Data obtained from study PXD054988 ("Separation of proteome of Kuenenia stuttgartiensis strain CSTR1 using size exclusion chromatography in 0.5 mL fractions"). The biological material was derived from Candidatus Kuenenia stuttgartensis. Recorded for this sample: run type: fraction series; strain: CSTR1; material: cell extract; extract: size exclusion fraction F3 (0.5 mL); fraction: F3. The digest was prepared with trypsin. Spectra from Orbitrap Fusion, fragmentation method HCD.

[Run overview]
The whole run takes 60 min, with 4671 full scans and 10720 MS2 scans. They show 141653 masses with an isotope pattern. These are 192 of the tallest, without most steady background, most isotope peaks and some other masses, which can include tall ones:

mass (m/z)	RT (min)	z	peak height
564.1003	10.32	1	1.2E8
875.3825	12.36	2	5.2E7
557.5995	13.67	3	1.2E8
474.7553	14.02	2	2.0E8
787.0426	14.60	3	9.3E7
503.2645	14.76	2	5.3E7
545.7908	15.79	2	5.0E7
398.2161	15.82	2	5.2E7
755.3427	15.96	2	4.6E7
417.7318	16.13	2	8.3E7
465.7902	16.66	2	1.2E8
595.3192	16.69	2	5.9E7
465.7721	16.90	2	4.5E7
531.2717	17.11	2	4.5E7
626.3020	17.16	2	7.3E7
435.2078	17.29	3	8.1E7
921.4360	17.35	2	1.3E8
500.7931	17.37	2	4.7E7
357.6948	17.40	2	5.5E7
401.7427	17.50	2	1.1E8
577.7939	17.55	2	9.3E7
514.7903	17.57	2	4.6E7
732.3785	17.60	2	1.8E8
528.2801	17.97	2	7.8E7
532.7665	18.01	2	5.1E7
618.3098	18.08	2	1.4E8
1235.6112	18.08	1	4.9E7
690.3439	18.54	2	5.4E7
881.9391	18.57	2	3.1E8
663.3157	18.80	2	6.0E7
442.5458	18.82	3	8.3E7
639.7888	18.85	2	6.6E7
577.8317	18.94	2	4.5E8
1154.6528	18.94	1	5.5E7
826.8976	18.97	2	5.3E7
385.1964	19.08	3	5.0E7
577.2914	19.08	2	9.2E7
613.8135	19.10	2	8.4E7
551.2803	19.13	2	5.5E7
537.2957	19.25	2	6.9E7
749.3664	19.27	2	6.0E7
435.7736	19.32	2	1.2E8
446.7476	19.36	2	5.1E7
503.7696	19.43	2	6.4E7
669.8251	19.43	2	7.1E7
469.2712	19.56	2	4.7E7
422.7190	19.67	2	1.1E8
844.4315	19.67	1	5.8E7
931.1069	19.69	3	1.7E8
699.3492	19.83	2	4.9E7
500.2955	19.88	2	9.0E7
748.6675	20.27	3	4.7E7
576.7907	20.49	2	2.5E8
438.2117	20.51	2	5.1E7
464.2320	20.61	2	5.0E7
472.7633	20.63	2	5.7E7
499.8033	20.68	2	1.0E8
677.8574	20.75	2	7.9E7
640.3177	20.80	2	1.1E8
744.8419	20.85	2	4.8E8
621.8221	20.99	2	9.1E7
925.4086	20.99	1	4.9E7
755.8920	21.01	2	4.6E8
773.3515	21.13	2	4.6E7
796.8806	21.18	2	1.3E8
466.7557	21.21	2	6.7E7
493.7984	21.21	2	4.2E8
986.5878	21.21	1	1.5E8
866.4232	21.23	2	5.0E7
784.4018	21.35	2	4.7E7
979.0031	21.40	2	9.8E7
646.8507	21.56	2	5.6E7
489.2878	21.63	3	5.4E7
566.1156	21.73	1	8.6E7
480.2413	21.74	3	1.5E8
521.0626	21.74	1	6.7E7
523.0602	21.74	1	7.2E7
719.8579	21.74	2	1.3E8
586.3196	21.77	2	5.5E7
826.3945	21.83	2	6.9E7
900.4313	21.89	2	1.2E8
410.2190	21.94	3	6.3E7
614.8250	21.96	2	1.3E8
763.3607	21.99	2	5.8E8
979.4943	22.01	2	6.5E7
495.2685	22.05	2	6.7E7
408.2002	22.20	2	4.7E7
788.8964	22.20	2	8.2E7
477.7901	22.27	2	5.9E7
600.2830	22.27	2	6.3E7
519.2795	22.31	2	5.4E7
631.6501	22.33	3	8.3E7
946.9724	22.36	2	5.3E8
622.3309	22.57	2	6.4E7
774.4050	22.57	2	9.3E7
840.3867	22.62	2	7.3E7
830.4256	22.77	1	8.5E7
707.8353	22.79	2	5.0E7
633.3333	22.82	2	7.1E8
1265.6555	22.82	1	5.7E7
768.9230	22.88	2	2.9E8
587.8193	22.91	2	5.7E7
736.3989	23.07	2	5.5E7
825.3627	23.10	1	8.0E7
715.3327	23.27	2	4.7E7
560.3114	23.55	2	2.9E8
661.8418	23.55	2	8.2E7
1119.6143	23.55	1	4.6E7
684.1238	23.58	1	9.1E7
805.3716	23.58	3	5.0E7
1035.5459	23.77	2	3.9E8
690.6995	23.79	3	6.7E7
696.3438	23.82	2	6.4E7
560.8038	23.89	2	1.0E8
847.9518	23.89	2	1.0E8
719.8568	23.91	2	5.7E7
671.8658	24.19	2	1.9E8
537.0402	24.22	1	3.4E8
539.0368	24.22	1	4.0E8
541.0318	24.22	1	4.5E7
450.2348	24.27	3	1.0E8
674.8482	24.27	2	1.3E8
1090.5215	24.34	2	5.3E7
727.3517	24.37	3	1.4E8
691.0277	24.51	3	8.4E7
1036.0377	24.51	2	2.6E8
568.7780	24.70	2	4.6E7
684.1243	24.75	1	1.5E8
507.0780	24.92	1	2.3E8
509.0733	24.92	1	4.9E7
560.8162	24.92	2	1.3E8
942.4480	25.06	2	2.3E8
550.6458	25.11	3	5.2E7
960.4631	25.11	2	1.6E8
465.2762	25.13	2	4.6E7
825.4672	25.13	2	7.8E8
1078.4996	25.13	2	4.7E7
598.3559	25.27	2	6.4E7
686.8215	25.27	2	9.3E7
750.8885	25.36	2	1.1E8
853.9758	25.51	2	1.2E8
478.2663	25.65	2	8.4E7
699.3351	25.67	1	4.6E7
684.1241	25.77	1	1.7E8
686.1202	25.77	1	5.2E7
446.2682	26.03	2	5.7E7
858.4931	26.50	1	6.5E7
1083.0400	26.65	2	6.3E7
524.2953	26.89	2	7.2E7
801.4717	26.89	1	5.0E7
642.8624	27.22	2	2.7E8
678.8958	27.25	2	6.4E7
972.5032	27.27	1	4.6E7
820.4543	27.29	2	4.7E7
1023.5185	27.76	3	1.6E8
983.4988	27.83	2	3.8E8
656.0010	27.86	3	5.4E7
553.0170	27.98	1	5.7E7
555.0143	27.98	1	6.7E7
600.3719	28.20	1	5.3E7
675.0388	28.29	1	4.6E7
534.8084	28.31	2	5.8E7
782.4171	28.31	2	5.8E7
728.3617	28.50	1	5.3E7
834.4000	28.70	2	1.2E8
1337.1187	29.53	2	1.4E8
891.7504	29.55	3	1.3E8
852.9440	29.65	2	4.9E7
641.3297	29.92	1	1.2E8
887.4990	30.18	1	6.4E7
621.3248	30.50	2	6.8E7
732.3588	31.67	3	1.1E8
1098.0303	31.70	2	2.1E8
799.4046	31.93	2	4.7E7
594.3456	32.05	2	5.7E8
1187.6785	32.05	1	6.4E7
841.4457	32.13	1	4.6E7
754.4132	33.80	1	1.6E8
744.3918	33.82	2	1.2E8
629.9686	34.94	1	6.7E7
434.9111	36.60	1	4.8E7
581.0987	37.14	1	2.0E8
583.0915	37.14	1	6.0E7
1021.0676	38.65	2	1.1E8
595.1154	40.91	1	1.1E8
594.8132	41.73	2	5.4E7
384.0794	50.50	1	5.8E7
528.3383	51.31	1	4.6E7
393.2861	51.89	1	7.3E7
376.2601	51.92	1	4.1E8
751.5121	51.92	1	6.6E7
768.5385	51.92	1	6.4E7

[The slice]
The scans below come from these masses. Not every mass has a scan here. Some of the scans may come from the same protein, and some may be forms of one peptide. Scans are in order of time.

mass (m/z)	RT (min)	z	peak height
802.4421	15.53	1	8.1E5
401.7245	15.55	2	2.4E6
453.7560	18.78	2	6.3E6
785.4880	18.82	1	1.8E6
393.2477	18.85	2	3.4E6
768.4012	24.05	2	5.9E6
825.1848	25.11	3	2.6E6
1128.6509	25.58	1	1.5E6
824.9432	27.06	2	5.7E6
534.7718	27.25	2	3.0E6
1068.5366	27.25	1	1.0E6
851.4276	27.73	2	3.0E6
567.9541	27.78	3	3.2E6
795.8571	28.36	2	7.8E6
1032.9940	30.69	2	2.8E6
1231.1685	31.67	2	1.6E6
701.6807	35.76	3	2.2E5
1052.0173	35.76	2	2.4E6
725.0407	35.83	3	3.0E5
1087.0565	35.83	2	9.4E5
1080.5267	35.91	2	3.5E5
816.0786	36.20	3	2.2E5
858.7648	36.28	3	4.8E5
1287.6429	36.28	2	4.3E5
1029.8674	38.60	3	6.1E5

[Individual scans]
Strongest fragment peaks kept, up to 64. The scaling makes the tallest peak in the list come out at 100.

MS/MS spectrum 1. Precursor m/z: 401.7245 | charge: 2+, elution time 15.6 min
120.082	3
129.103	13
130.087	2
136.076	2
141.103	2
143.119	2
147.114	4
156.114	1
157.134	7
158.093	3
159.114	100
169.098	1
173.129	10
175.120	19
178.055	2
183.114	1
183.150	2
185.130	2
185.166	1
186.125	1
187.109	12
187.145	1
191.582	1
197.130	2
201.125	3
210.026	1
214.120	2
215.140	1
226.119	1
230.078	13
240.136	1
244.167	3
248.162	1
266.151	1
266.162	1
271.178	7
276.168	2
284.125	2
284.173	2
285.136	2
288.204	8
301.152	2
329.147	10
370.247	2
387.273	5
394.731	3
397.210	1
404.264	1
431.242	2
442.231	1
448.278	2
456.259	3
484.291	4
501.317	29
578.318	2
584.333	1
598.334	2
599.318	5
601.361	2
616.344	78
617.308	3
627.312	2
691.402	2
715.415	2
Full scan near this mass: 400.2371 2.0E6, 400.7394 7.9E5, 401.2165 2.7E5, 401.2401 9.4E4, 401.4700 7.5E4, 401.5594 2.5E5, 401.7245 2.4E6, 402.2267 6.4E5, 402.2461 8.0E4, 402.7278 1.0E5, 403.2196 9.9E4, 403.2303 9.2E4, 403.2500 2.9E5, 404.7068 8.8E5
Peak assignments: y1 175.12; y2 288.20; y3 387.27; y4 501.32; y5 616.34; y6 715.42; b2 187.11; y1-17 158.09; y2-17 271.18; y3-17 370.25; y4-17 484.29; y5-18 598.33; y5-17 599.32; b2-18 169.10; b3-18 284.13; a2 159.11; int NV-28 186.13; int NV 214.12; int DN 230.08; int VDN 329.15; int DNVI 442.23
Possible peptides: {"SVDNVIR": "99%"}

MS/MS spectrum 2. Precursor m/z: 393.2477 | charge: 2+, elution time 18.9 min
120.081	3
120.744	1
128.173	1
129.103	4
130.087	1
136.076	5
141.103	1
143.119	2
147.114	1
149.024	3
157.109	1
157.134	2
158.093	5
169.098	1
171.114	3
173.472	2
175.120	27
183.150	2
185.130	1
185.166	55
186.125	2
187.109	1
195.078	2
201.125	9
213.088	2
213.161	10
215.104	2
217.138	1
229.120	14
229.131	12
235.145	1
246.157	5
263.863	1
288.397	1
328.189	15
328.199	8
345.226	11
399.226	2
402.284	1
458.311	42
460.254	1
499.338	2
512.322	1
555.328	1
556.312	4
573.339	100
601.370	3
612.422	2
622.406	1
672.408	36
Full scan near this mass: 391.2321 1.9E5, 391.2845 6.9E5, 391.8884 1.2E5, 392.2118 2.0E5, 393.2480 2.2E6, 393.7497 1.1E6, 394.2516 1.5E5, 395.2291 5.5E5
Peak assignments: y1 175.12; y2 246.16; y3 345.23; y4 458.31; y5 573.34; y6 672.41; b2 213.16; b3 328.19; y1-18 157.11; y1-17 158.09; y2-17 229.13; y3-17 328.20; y5-18 555.33; y5-17 556.31; a2 185.17; int VA-28 143.12; int VA 171.11; int VD-28 187.11; int DI-28 201.13; int VD 215.10; int DI 229.12; int DIVA 399.23
Possible peptides: {"IVDIVAR": "99%"}

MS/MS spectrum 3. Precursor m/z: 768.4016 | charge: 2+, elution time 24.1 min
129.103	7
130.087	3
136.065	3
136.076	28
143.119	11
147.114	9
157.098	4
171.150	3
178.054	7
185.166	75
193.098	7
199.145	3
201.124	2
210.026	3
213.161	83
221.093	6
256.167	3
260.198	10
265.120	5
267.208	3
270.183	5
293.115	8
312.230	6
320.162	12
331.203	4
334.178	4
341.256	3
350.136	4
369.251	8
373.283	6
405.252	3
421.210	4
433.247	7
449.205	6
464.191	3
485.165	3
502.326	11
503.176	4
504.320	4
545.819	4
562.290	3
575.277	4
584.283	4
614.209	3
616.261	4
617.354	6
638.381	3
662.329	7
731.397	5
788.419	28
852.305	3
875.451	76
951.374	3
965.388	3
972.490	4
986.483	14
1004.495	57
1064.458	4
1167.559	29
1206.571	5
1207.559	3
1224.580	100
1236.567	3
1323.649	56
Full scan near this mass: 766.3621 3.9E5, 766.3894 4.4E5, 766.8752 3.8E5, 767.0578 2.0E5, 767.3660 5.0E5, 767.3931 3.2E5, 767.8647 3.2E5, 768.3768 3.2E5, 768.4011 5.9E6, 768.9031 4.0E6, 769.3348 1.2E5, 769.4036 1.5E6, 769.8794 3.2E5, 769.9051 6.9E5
Peak assignments: y1 147.11; y2 260.20; y3 373.28; y4 502.33; y5 617.35; y6 731.40; y7 788.42; y8 875.45; y9 1004.50; y10 1167.56; y10^2 584.28; y11 1224.58; y12 1323.65; y12^2 662.33; b2 213.16; b3 312.23; b4 369.25; y1-18 129.10; y1-17 130.09; y9-18 986.48; y10-18^2 575.28; y11-18 1206.57; y11-17 1207.56; a2 185.17; a4 341.26; int VG 157.10; int VV-28 171.15; int GY-28 193.10; int VV 199.15; int GY 221.09; int VVG 256.17; int YE-28 265.12; int YE 293.12; int VGY 320.16; int GYE 350.14; int VGYE 449.21; Imm-Y 136.08
Possible peptides: {"LVVGYESGNDEILK": "99%"}

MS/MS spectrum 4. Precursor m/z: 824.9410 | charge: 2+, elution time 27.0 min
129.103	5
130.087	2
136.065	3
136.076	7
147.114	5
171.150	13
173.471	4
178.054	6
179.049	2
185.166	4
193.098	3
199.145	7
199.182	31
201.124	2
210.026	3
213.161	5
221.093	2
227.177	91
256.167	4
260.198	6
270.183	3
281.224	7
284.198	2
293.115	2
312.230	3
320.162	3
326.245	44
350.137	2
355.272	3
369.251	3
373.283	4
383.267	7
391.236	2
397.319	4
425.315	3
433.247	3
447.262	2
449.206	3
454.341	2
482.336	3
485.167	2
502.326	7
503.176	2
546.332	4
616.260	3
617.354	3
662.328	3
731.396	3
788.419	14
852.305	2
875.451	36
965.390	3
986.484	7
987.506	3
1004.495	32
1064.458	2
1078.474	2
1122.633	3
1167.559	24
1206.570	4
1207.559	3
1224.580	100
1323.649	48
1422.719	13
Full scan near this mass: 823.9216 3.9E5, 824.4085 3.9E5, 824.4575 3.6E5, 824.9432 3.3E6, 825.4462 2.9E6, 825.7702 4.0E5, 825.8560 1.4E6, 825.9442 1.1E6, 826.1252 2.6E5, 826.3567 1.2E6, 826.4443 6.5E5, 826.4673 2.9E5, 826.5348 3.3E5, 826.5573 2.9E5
Against scan 3, this peptide measures about 113.08 Da heavier. Shared peaks include scan 3's y6, y7, y8, y9, y10, y11, y12 and y12^2. Shifted by that mass: that scan's b2 to 326.25 (b3 here), b3 to 425.32 (b4 here), b4 to 482.34 (b5 here).
Peak assignments: y1 147.11; y2 260.20; y3 373.28; y4 502.33; y5 617.35; y6 731.40; y7 788.42; y8 875.45; y9 1004.50; y10 1167.56; y11 1224.58; y12 1323.65; y12^2 662.33; y13 1422.72; b2 227.18; b3 326.25; b4 425.32; b5 482.34; y1-18 129.10; y1-17 130.09; y3-18 355.27; y9-18 986.48; y11-18 1206.57; y11-17 1207.56; a2 199.18; a4 397.32; a5 454.34; int VV-28 171.15; int LV-28 185.17; int GY-28 193.10; int VV 199.15; int LV 213.16; int GY 221.09; int VVG 256.17; int YE 293.12; int LVV 312.23; int VGY 320.16; int GYE 350.14; int LVVG 369.25; int VGYE 449.21; Imm-Y 136.08
Possible peptides: {"LLVVGYESGNDEILK": "99%"}

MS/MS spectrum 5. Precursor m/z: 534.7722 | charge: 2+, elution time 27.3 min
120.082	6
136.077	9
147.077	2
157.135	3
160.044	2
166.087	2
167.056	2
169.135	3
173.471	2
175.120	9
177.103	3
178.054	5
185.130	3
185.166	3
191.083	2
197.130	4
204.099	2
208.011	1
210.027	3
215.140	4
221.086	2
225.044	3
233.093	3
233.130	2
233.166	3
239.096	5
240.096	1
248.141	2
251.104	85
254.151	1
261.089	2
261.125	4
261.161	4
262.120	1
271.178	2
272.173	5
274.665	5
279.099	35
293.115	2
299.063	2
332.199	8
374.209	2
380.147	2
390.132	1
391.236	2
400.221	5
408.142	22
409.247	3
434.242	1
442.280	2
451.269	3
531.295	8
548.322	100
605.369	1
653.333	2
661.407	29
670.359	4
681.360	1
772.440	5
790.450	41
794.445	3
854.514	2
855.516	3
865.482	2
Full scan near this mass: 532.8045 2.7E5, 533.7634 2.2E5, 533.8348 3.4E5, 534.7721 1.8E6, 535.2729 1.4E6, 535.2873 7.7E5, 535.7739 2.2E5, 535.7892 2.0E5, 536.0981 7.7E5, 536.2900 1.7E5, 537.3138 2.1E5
Peak assignments: y1 175.12; y3 451.27; y4 548.32; y4^2 274.67; y5 661.41; y6 790.45; b2 279.10; b3 408.14; y2-17 271.18; y3-17 434.24; y4-17 531.30; y6-18 772.44; b2-18 261.09; b3-18 390.13; a2 251.10; a3 380.15; int PY-28 233.13; int PY 261.13; int YE 293.12; int IPY 374.21; Imm-Y 136.08
Possible peptides: {"DYEIPYLR": "99%"}

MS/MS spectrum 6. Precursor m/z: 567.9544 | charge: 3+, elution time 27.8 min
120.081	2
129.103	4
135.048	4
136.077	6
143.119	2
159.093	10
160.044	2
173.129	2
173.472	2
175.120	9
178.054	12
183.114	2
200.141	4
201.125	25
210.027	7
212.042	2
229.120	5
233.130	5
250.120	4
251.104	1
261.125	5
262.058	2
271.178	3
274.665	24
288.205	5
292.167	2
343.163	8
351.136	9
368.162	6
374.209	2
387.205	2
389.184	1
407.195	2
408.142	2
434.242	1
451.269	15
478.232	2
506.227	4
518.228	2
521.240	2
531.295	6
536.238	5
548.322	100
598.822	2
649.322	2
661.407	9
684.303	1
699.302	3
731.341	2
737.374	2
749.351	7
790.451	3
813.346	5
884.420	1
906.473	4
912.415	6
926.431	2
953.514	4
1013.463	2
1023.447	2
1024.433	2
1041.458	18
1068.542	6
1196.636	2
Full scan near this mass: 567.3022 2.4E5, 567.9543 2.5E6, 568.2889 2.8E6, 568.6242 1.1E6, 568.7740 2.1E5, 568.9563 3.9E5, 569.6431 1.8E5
Relative to scan 5, the neutral mass is about 633.31 Da heavier. The peaks in common include scan 5's y1, y3, y4, y4^2, y5 and y6. Moved by the same mass: that scan's b2 to 912.42 (b7 here), b3 to 1041.46 (b8 here).
Peak assignments: y1 175.12; y2 288.21; y3 451.27; y4 548.32; y4^2 274.67; y5 661.41; y6 790.45; y7 953.51; y8 1068.54; y9 1196.64; y9^2 598.82; y11^2 737.37; b2 229.12; b3 343.16; b4 506.23; b6 749.35; b7 912.42; b8 1041.46; y2-17 271.18; y3-17 434.24; y4-17 531.30; b6-18 731.34; b8-18 1023.45; b8-17 1024.43; a2 201.13; a4 478.23; a7 884.42; a8 1013.46; int PY-28 233.13; int PY 261.13; int YK 292.17; int IPY 374.21; int YKD 407.20; int DYE 408.14; int NYKD 521.24; int KDYE 536.24; Imm-Y 136.08
Possible peptides: {"DLNYKDYEIPYLR": "99%"}

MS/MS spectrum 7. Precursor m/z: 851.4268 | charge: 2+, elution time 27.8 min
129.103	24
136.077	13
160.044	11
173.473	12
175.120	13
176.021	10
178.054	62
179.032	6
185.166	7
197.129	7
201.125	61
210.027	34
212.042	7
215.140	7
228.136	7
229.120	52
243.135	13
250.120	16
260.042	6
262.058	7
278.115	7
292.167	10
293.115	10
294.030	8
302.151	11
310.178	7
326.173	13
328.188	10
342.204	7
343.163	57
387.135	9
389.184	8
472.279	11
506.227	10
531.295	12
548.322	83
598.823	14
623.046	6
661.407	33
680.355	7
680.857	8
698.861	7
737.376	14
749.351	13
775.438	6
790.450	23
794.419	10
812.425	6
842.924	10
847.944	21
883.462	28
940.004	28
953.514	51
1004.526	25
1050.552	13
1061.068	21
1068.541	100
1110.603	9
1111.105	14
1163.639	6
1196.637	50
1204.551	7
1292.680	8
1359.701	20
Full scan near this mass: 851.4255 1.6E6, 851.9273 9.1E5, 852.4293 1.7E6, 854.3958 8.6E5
The same neutral mass as scan 6, in a different charge state and at about the same time. Shared peaks include that scan's y4, y5, y6, y7, y8, y9, y9^2 and y11^2.
Peak assignments: y1 175.12; y4 548.32; y5 661.41; y6 790.45; y7 953.51; y8 1068.54; y9 1196.64; y9^2 598.82; y10 1359.70; y10^2 680.36; y11^2 737.38; b2 229.12; b3 343.16; b4 506.23; b6 749.35; y4-17 531.30; a2 201.13; p-17^2 842.92; int LN 228.14; int EI 243.14; int NY-28 250.12; int NY 278.12; int YK 292.17; int YE 293.12; Imm-Y 136.08; y10^2 M+1 680.86
Possible peptides: {"DLNYKDYEIPYLR": "99%"}
Likely co-fragmented peptide: TLPVEISSTPVFVEGK/2 at m/z 851.97, with b2 215.14; y7 775.44; y10 1050.55; y11 1163.64; y12 1292.68

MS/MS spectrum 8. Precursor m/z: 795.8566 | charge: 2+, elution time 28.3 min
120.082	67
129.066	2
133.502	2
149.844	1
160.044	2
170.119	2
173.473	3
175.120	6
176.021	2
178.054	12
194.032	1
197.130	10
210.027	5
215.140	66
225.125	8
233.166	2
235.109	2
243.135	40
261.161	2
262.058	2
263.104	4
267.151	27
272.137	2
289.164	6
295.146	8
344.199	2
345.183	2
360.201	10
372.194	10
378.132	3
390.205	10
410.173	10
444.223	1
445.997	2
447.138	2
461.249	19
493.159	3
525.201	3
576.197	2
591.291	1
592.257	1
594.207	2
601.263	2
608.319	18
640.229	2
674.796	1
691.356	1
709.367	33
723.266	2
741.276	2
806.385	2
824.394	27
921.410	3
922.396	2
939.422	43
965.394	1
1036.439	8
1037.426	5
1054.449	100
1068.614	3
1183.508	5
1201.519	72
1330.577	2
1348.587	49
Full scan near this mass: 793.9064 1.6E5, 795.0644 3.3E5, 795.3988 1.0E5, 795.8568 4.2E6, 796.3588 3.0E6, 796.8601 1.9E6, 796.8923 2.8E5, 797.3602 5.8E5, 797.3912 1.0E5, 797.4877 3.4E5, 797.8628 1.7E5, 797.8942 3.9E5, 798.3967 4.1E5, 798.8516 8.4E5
Peak assignments: y1 175.12; y2 289.16; y3 360.20; y4 461.25; y5 608.32; y6 709.37; y7 824.39; y8 939.42; y9 1054.45; y10 1201.52; y10^2 601.26; y11 1348.59; y11^2 674.80; b2 243.14; b3 390.21; y2-17 272.14; y4-17 444.22; y5-17 591.29; y6-18 691.36; y7-18 806.39; y8-18 921.41; y8-17 922.40; y9-18 1036.44; y9-17 1037.43; y10-18 1183.51; y10-18^2 592.26; y11-18 1330.58; b2-18 225.13; b3-18 372.19; b8-18 965.39; a2 215.14; int IF-28 233.17; int FD-28 235.11; int IF 261.16; int FD 263.10; int FF-28 267.15; int FF 295.15; int FDD 378.13; int FFD 410.17; int DDDT 447.14; int FDDD 493.16; int FFDD 525.20; Imm-F 120.08
Possible peptides: {"EIFFDDDTFTANR": "99%"}

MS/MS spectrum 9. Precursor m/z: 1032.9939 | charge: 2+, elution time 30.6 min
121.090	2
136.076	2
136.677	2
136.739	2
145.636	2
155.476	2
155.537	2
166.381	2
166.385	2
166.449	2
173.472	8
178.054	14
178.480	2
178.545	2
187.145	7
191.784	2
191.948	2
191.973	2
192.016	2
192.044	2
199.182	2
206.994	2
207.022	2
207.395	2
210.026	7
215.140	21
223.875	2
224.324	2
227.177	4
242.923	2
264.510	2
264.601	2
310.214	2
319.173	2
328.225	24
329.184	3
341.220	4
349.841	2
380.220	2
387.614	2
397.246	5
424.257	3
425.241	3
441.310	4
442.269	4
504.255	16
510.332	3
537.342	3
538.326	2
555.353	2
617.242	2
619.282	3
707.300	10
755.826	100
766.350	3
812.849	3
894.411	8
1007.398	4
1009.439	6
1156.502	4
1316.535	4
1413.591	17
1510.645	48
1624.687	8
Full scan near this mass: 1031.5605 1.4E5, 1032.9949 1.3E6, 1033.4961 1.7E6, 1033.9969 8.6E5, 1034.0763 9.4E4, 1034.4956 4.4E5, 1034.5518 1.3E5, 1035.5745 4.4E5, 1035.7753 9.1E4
Peak assignments: y3 319.17; y6 504.26; y7 619.28; y8 766.35; y9 894.41; y10 1009.44; y11 1156.50; y12 1316.54; y13 1413.59; y13^2 707.30; y14 1510.65; y14^2 755.83; y15 1624.69; y15^2 812.85; b2 215.14; b3 328.23; b4 441.31; b5 555.35; b3-18 310.21; b5-18 537.34; b5-17 538.33; a2 187.15; int LL-28 199.18; int LL 227.18; int LLN 341.22; int PPC(+57.02)FD 617.24
Possible peptides: {"TLLLNPPC(+57.02)FDQFDGGAGSR": "99%"}

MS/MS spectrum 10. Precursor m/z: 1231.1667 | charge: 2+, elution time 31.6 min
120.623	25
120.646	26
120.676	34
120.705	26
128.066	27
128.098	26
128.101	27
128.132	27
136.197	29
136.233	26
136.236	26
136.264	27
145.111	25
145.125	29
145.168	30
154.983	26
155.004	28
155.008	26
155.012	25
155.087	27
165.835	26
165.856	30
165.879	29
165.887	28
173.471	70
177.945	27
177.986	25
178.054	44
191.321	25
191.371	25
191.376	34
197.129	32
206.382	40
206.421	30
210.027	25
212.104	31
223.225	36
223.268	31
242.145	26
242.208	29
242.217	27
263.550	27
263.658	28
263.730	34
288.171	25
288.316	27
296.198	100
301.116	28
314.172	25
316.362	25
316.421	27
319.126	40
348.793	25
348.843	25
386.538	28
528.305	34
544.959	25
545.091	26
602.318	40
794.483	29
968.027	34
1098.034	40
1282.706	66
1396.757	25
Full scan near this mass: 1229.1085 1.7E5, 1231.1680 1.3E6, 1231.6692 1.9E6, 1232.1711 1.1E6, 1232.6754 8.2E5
Peak assignments: none
Possible peptides: not identified

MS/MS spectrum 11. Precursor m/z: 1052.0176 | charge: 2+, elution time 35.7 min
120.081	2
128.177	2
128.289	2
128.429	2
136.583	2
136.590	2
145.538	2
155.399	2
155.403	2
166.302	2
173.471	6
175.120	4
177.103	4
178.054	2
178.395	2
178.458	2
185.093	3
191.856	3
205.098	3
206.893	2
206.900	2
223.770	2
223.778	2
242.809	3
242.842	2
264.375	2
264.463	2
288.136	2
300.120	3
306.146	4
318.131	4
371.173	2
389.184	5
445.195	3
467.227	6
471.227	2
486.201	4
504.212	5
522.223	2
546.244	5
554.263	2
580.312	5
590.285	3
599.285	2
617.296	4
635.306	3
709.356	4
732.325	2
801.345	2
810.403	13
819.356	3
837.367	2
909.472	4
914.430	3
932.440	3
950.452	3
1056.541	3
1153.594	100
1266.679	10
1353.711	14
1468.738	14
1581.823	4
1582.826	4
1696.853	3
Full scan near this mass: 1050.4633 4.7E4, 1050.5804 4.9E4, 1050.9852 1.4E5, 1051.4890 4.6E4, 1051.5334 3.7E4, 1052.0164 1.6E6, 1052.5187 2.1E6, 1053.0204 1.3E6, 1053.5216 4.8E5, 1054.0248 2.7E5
Peak assignments: y1 175.12; y3 467.23; y4 580.31; y5 709.36; y6 810.40; y7 909.47; y8 1056.54; y9 1153.59; y10 1266.68; y11 1353.71; y12 1468.74; y13 1581.82; y14 1696.85; b2 205.10; b3 306.15; b5 522.22; b6 635.31; b8 837.37; b9 950.45; b3-18 288.14; b4-18 389.18; b5-18 504.21; b6-18 617.30; b7-18 732.33; b8-18 819.36; b9-18 932.44; a2 177.10; int TTD-18 300.12; int TTD 318.13; int TDLD 445.20; Imm-F 120.08; y13 M+1 1582.83
Possible peptides: {"GFTTDLDSLPFVTEIYER": "99%"}

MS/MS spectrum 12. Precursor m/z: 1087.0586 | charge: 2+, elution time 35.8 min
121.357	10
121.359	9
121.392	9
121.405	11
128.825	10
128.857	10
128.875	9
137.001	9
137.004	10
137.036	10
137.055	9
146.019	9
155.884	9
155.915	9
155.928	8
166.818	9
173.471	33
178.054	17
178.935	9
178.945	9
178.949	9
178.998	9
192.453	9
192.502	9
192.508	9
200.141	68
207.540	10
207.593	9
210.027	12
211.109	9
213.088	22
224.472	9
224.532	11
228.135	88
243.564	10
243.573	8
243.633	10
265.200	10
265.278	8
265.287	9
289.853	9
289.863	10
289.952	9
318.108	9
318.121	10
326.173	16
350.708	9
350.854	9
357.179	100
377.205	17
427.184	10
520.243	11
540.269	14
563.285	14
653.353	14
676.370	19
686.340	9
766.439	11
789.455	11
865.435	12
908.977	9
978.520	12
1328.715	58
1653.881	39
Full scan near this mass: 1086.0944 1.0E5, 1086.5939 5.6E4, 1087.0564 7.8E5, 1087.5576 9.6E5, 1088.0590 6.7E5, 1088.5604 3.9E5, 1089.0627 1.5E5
Peak assignments: y3 377.21; y4 563.29; y5 676.37; y6 789.46; y11 1328.72; y14 1653.88; y15^2 908.98; b2 228.14; b3 357.18; b4 520.24; b2-17 211.11; a2 200.14; int PD 213.09; int PDL 326.17; int PAEE 427.18; int PAEEI 540.27; int PAEEII 653.35
Possible peptides: {"NIEYPDLPAEEIILWTEK": "90%"}

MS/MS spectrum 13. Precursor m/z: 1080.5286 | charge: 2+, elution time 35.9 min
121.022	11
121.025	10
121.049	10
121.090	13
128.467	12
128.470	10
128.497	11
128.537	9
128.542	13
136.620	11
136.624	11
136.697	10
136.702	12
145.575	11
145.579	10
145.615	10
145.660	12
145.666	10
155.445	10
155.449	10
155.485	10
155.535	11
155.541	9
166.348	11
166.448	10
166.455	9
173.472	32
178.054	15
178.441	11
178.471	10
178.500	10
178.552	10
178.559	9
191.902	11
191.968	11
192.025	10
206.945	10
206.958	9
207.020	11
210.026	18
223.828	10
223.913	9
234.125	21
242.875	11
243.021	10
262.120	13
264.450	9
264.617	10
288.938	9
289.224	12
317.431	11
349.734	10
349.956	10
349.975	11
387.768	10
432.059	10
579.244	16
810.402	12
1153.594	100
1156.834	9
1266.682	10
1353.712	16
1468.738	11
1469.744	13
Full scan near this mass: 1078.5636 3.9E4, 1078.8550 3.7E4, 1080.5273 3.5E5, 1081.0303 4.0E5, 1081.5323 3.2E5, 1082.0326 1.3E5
Peak assignments: y6 810.40; y9 1153.59; y10 1266.68; y11 1353.71; y12 1468.74; b2 262.12; b5 579.24; a2 234.13; y12 M+1 1469.74
Possible peptides: {"(+57.02)-GFTTDLDSLPFVTEIYER": "40%"}

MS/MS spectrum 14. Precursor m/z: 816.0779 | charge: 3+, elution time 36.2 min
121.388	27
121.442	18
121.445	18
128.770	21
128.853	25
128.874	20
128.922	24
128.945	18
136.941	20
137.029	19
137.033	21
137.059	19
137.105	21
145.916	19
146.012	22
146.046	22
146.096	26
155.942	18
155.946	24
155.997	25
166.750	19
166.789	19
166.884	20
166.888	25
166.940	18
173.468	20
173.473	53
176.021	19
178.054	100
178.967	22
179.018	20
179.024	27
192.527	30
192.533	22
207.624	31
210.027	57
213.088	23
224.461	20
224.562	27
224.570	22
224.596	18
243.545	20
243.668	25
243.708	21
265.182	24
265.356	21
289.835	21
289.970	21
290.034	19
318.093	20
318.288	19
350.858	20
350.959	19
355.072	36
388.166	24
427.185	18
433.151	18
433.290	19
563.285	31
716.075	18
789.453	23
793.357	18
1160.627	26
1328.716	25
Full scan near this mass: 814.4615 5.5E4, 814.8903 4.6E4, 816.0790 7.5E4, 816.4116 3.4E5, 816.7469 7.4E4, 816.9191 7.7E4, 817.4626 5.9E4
Against scan 12, the neutral mass is about 273.11 Da heavier. The peaks in common include that scan's y4, y6 and y11. Moved by the same mass: scan 12's b4 to 793.36 (b6 here).
Peak assignments: y4 563.29; y6 789.45; y9 1160.63; y11 1328.72; b3 388.17; b6 793.36
Possible peptides: {"LC(+57.02)NIEYPDLPAEEIILWTEK": "65%"}

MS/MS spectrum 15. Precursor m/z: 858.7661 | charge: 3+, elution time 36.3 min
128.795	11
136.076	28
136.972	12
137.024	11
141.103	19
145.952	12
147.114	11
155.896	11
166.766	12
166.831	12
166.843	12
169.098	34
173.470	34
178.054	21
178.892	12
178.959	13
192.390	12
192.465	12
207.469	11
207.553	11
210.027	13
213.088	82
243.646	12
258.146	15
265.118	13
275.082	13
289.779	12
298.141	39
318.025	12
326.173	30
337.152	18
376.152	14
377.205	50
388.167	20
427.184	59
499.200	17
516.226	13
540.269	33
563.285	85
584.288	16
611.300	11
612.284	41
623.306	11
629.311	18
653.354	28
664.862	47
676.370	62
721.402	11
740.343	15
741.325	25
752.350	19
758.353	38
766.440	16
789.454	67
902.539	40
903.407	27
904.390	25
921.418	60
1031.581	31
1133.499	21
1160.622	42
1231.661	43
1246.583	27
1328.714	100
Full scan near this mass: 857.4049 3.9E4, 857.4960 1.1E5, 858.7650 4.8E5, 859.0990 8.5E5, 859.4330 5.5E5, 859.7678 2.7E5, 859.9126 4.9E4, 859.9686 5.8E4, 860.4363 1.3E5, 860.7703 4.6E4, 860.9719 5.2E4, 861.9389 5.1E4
Compared with scan 12, the neutral mass is about 401.17 Da heavier. Recurring here: that scan's y3, y4, y5, y6 and y11. Moved by the same mass: scan 12's b2 to 629.31 (b5 here), b3 to 758.35 (b6 here), b4 to 921.42 (b7 here).
Peak assignments: y1 147.11; y3 377.21; y4 563.29; y5 676.37; y6 789.45; y7 902.54; y8 1031.58; y9 1160.62; y10 1231.66; y11 1328.71; y11^2 664.86; y12^2 721.40; b4 516.23; b5 629.31; b6 758.35; b7 921.42; b9 1133.50; b10 1246.58; y2-18 258.15; b4-17 499.20; b5-18 611.30; b5-17 612.28; b6-18 740.34; b6-17 741.33; b7-18 903.41; b7-17 904.39; int PA-28 141.10; int PA 169.10; int PD 213.09; int C(+57.02)N 275.08; int PAE 298.14; int PDL 326.17; int YPD 376.15; int LC(+57.02)N 388.17; int PAEE 427.18; int PAEEI 540.27; int PDLPAE 623.31; int PAEEII 653.35; Imm-Y 136.08
Possible peptides: {"QLC(+57.02)NIEYPDLPAEEIILWTEK": "99%"}

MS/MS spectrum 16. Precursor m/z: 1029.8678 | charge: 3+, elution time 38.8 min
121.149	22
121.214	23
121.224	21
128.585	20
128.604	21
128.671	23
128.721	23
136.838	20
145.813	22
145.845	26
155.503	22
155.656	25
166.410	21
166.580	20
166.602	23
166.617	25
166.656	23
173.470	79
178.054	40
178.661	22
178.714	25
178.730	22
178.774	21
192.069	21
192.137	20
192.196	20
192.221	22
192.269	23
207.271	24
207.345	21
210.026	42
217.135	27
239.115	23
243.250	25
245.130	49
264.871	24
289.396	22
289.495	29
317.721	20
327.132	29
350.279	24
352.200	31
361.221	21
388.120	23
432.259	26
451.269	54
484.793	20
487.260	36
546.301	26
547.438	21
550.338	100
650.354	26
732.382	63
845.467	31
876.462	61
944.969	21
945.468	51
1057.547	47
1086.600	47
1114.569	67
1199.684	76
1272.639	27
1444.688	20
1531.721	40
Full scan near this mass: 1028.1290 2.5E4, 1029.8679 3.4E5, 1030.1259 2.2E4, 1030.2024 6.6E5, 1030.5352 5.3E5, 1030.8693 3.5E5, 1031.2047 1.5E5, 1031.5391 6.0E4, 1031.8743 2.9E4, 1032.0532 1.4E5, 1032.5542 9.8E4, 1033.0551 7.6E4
Peak assignments: y3 361.22; y4 432.26; y5 546.30; y6 732.38; y7 845.47; y9 1057.55; y10 1114.57; y12 1272.64; y14 1444.69; y15 1531.72; y18^2 944.97; b2 239.12; b3 352.20; b4 451.27; b5 550.34; b8 876.46; b9^2 487.26; b10 1086.60; b11 1199.68; b4-18^2 217.14; int PF 245.13; int PND 327.13; int PNDPII 650.35
Possible peptides: {"THLVVPNDPIIPFISGDGTGPDIWNASVR": "99%"}

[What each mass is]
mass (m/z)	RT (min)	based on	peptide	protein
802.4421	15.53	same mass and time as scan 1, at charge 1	SVDNVIR	Radical SAM core domain-containing protein (Q1Q080)
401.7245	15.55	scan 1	SVDNVIR	Radical SAM core domain-containing protein (Q1Q080)
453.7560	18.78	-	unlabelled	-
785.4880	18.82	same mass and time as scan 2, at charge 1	IVDIVAR	Radical SAM core domain-containing protein (Q1Q080)
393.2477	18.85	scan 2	IVDIVAR	Radical SAM core domain-containing protein (Q1Q080)
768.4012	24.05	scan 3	LVVGYESGNDEILK	Radical SAM core domain-containing protein (Q1Q080)
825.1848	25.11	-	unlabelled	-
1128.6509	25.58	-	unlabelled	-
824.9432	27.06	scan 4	LLVVGYESGNDEILK	Radical SAM core domain-containing protein (Q1Q080)
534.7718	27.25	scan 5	DYEIPYLR	Radical SAM core domain-containing protein (Q1Q080)
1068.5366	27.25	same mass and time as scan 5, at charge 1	DYEIPYLR	Radical SAM core domain-containing protein (Q1Q080)
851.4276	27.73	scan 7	DLNYKDYEIPYLR	Radical SAM core domain-containing protein (Q1Q080)
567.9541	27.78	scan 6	DLNYKDYEIPYLR	Radical SAM core domain-containing protein (Q1Q080)
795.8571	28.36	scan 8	EIFFDDDTFTANR	Radical SAM core domain-containing protein (Q1Q080)
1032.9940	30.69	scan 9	TLLLNPPC(+57.02)FDQFDGGAGSR	Radical SAM core domain-containing protein (Q1Q080)
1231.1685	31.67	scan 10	unlabelled	-
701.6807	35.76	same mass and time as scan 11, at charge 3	GFTTDLDSLPFVTEIYER	Radical SAM core domain-containing protein (Q1Q080)
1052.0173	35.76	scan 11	GFTTDLDSLPFVTEIYER	Radical SAM core domain-containing protein (Q1Q080)
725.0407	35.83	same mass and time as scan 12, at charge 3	NIEYPDLPAEEIILWTEK	Radical SAM core domain-containing protein (Q1Q080)
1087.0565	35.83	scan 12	NIEYPDLPAEEIILWTEK	Radical SAM core domain-containing protein (Q1Q080)
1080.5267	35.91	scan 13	(+57.02)-GFTTDLDSLPFVTEIYER (only a guess)	Radical SAM core domain-containing protein (Q1Q080), if the peptide is right
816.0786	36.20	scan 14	LC(+57.02)NIEYPDLPAEEIILWTEK (uncertain)	Radical SAM core domain-containing protein (Q1Q080), if the peptide is right
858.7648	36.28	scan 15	QLC(+57.02)NIEYPDLPAEEIILWTEK	Radical SAM core domain-containing protein (Q1Q080)
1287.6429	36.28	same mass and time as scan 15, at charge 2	QLC(+57.02)NIEYPDLPAEEIILWTEK	Radical SAM core domain-containing protein (Q1Q080)
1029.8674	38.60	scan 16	THLVVPNDPIIPFISGDGTGPDIWNASVR	icdA

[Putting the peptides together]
- Scans 1, 2, 3, 4, 5, 6, 7, 8, 9, 11, 12 and 15: 11 peptides of Radical SAM core domain-containing protein (KsCSTR_04990, Q1Q080, Kuenenia stuttgartiensis). These scans cover residues 5-23, 122-128, 165-195, 229-235, 249-261, 301-315 and 406-426 of its 477 residues. Scans 13 and 14 may belong here too.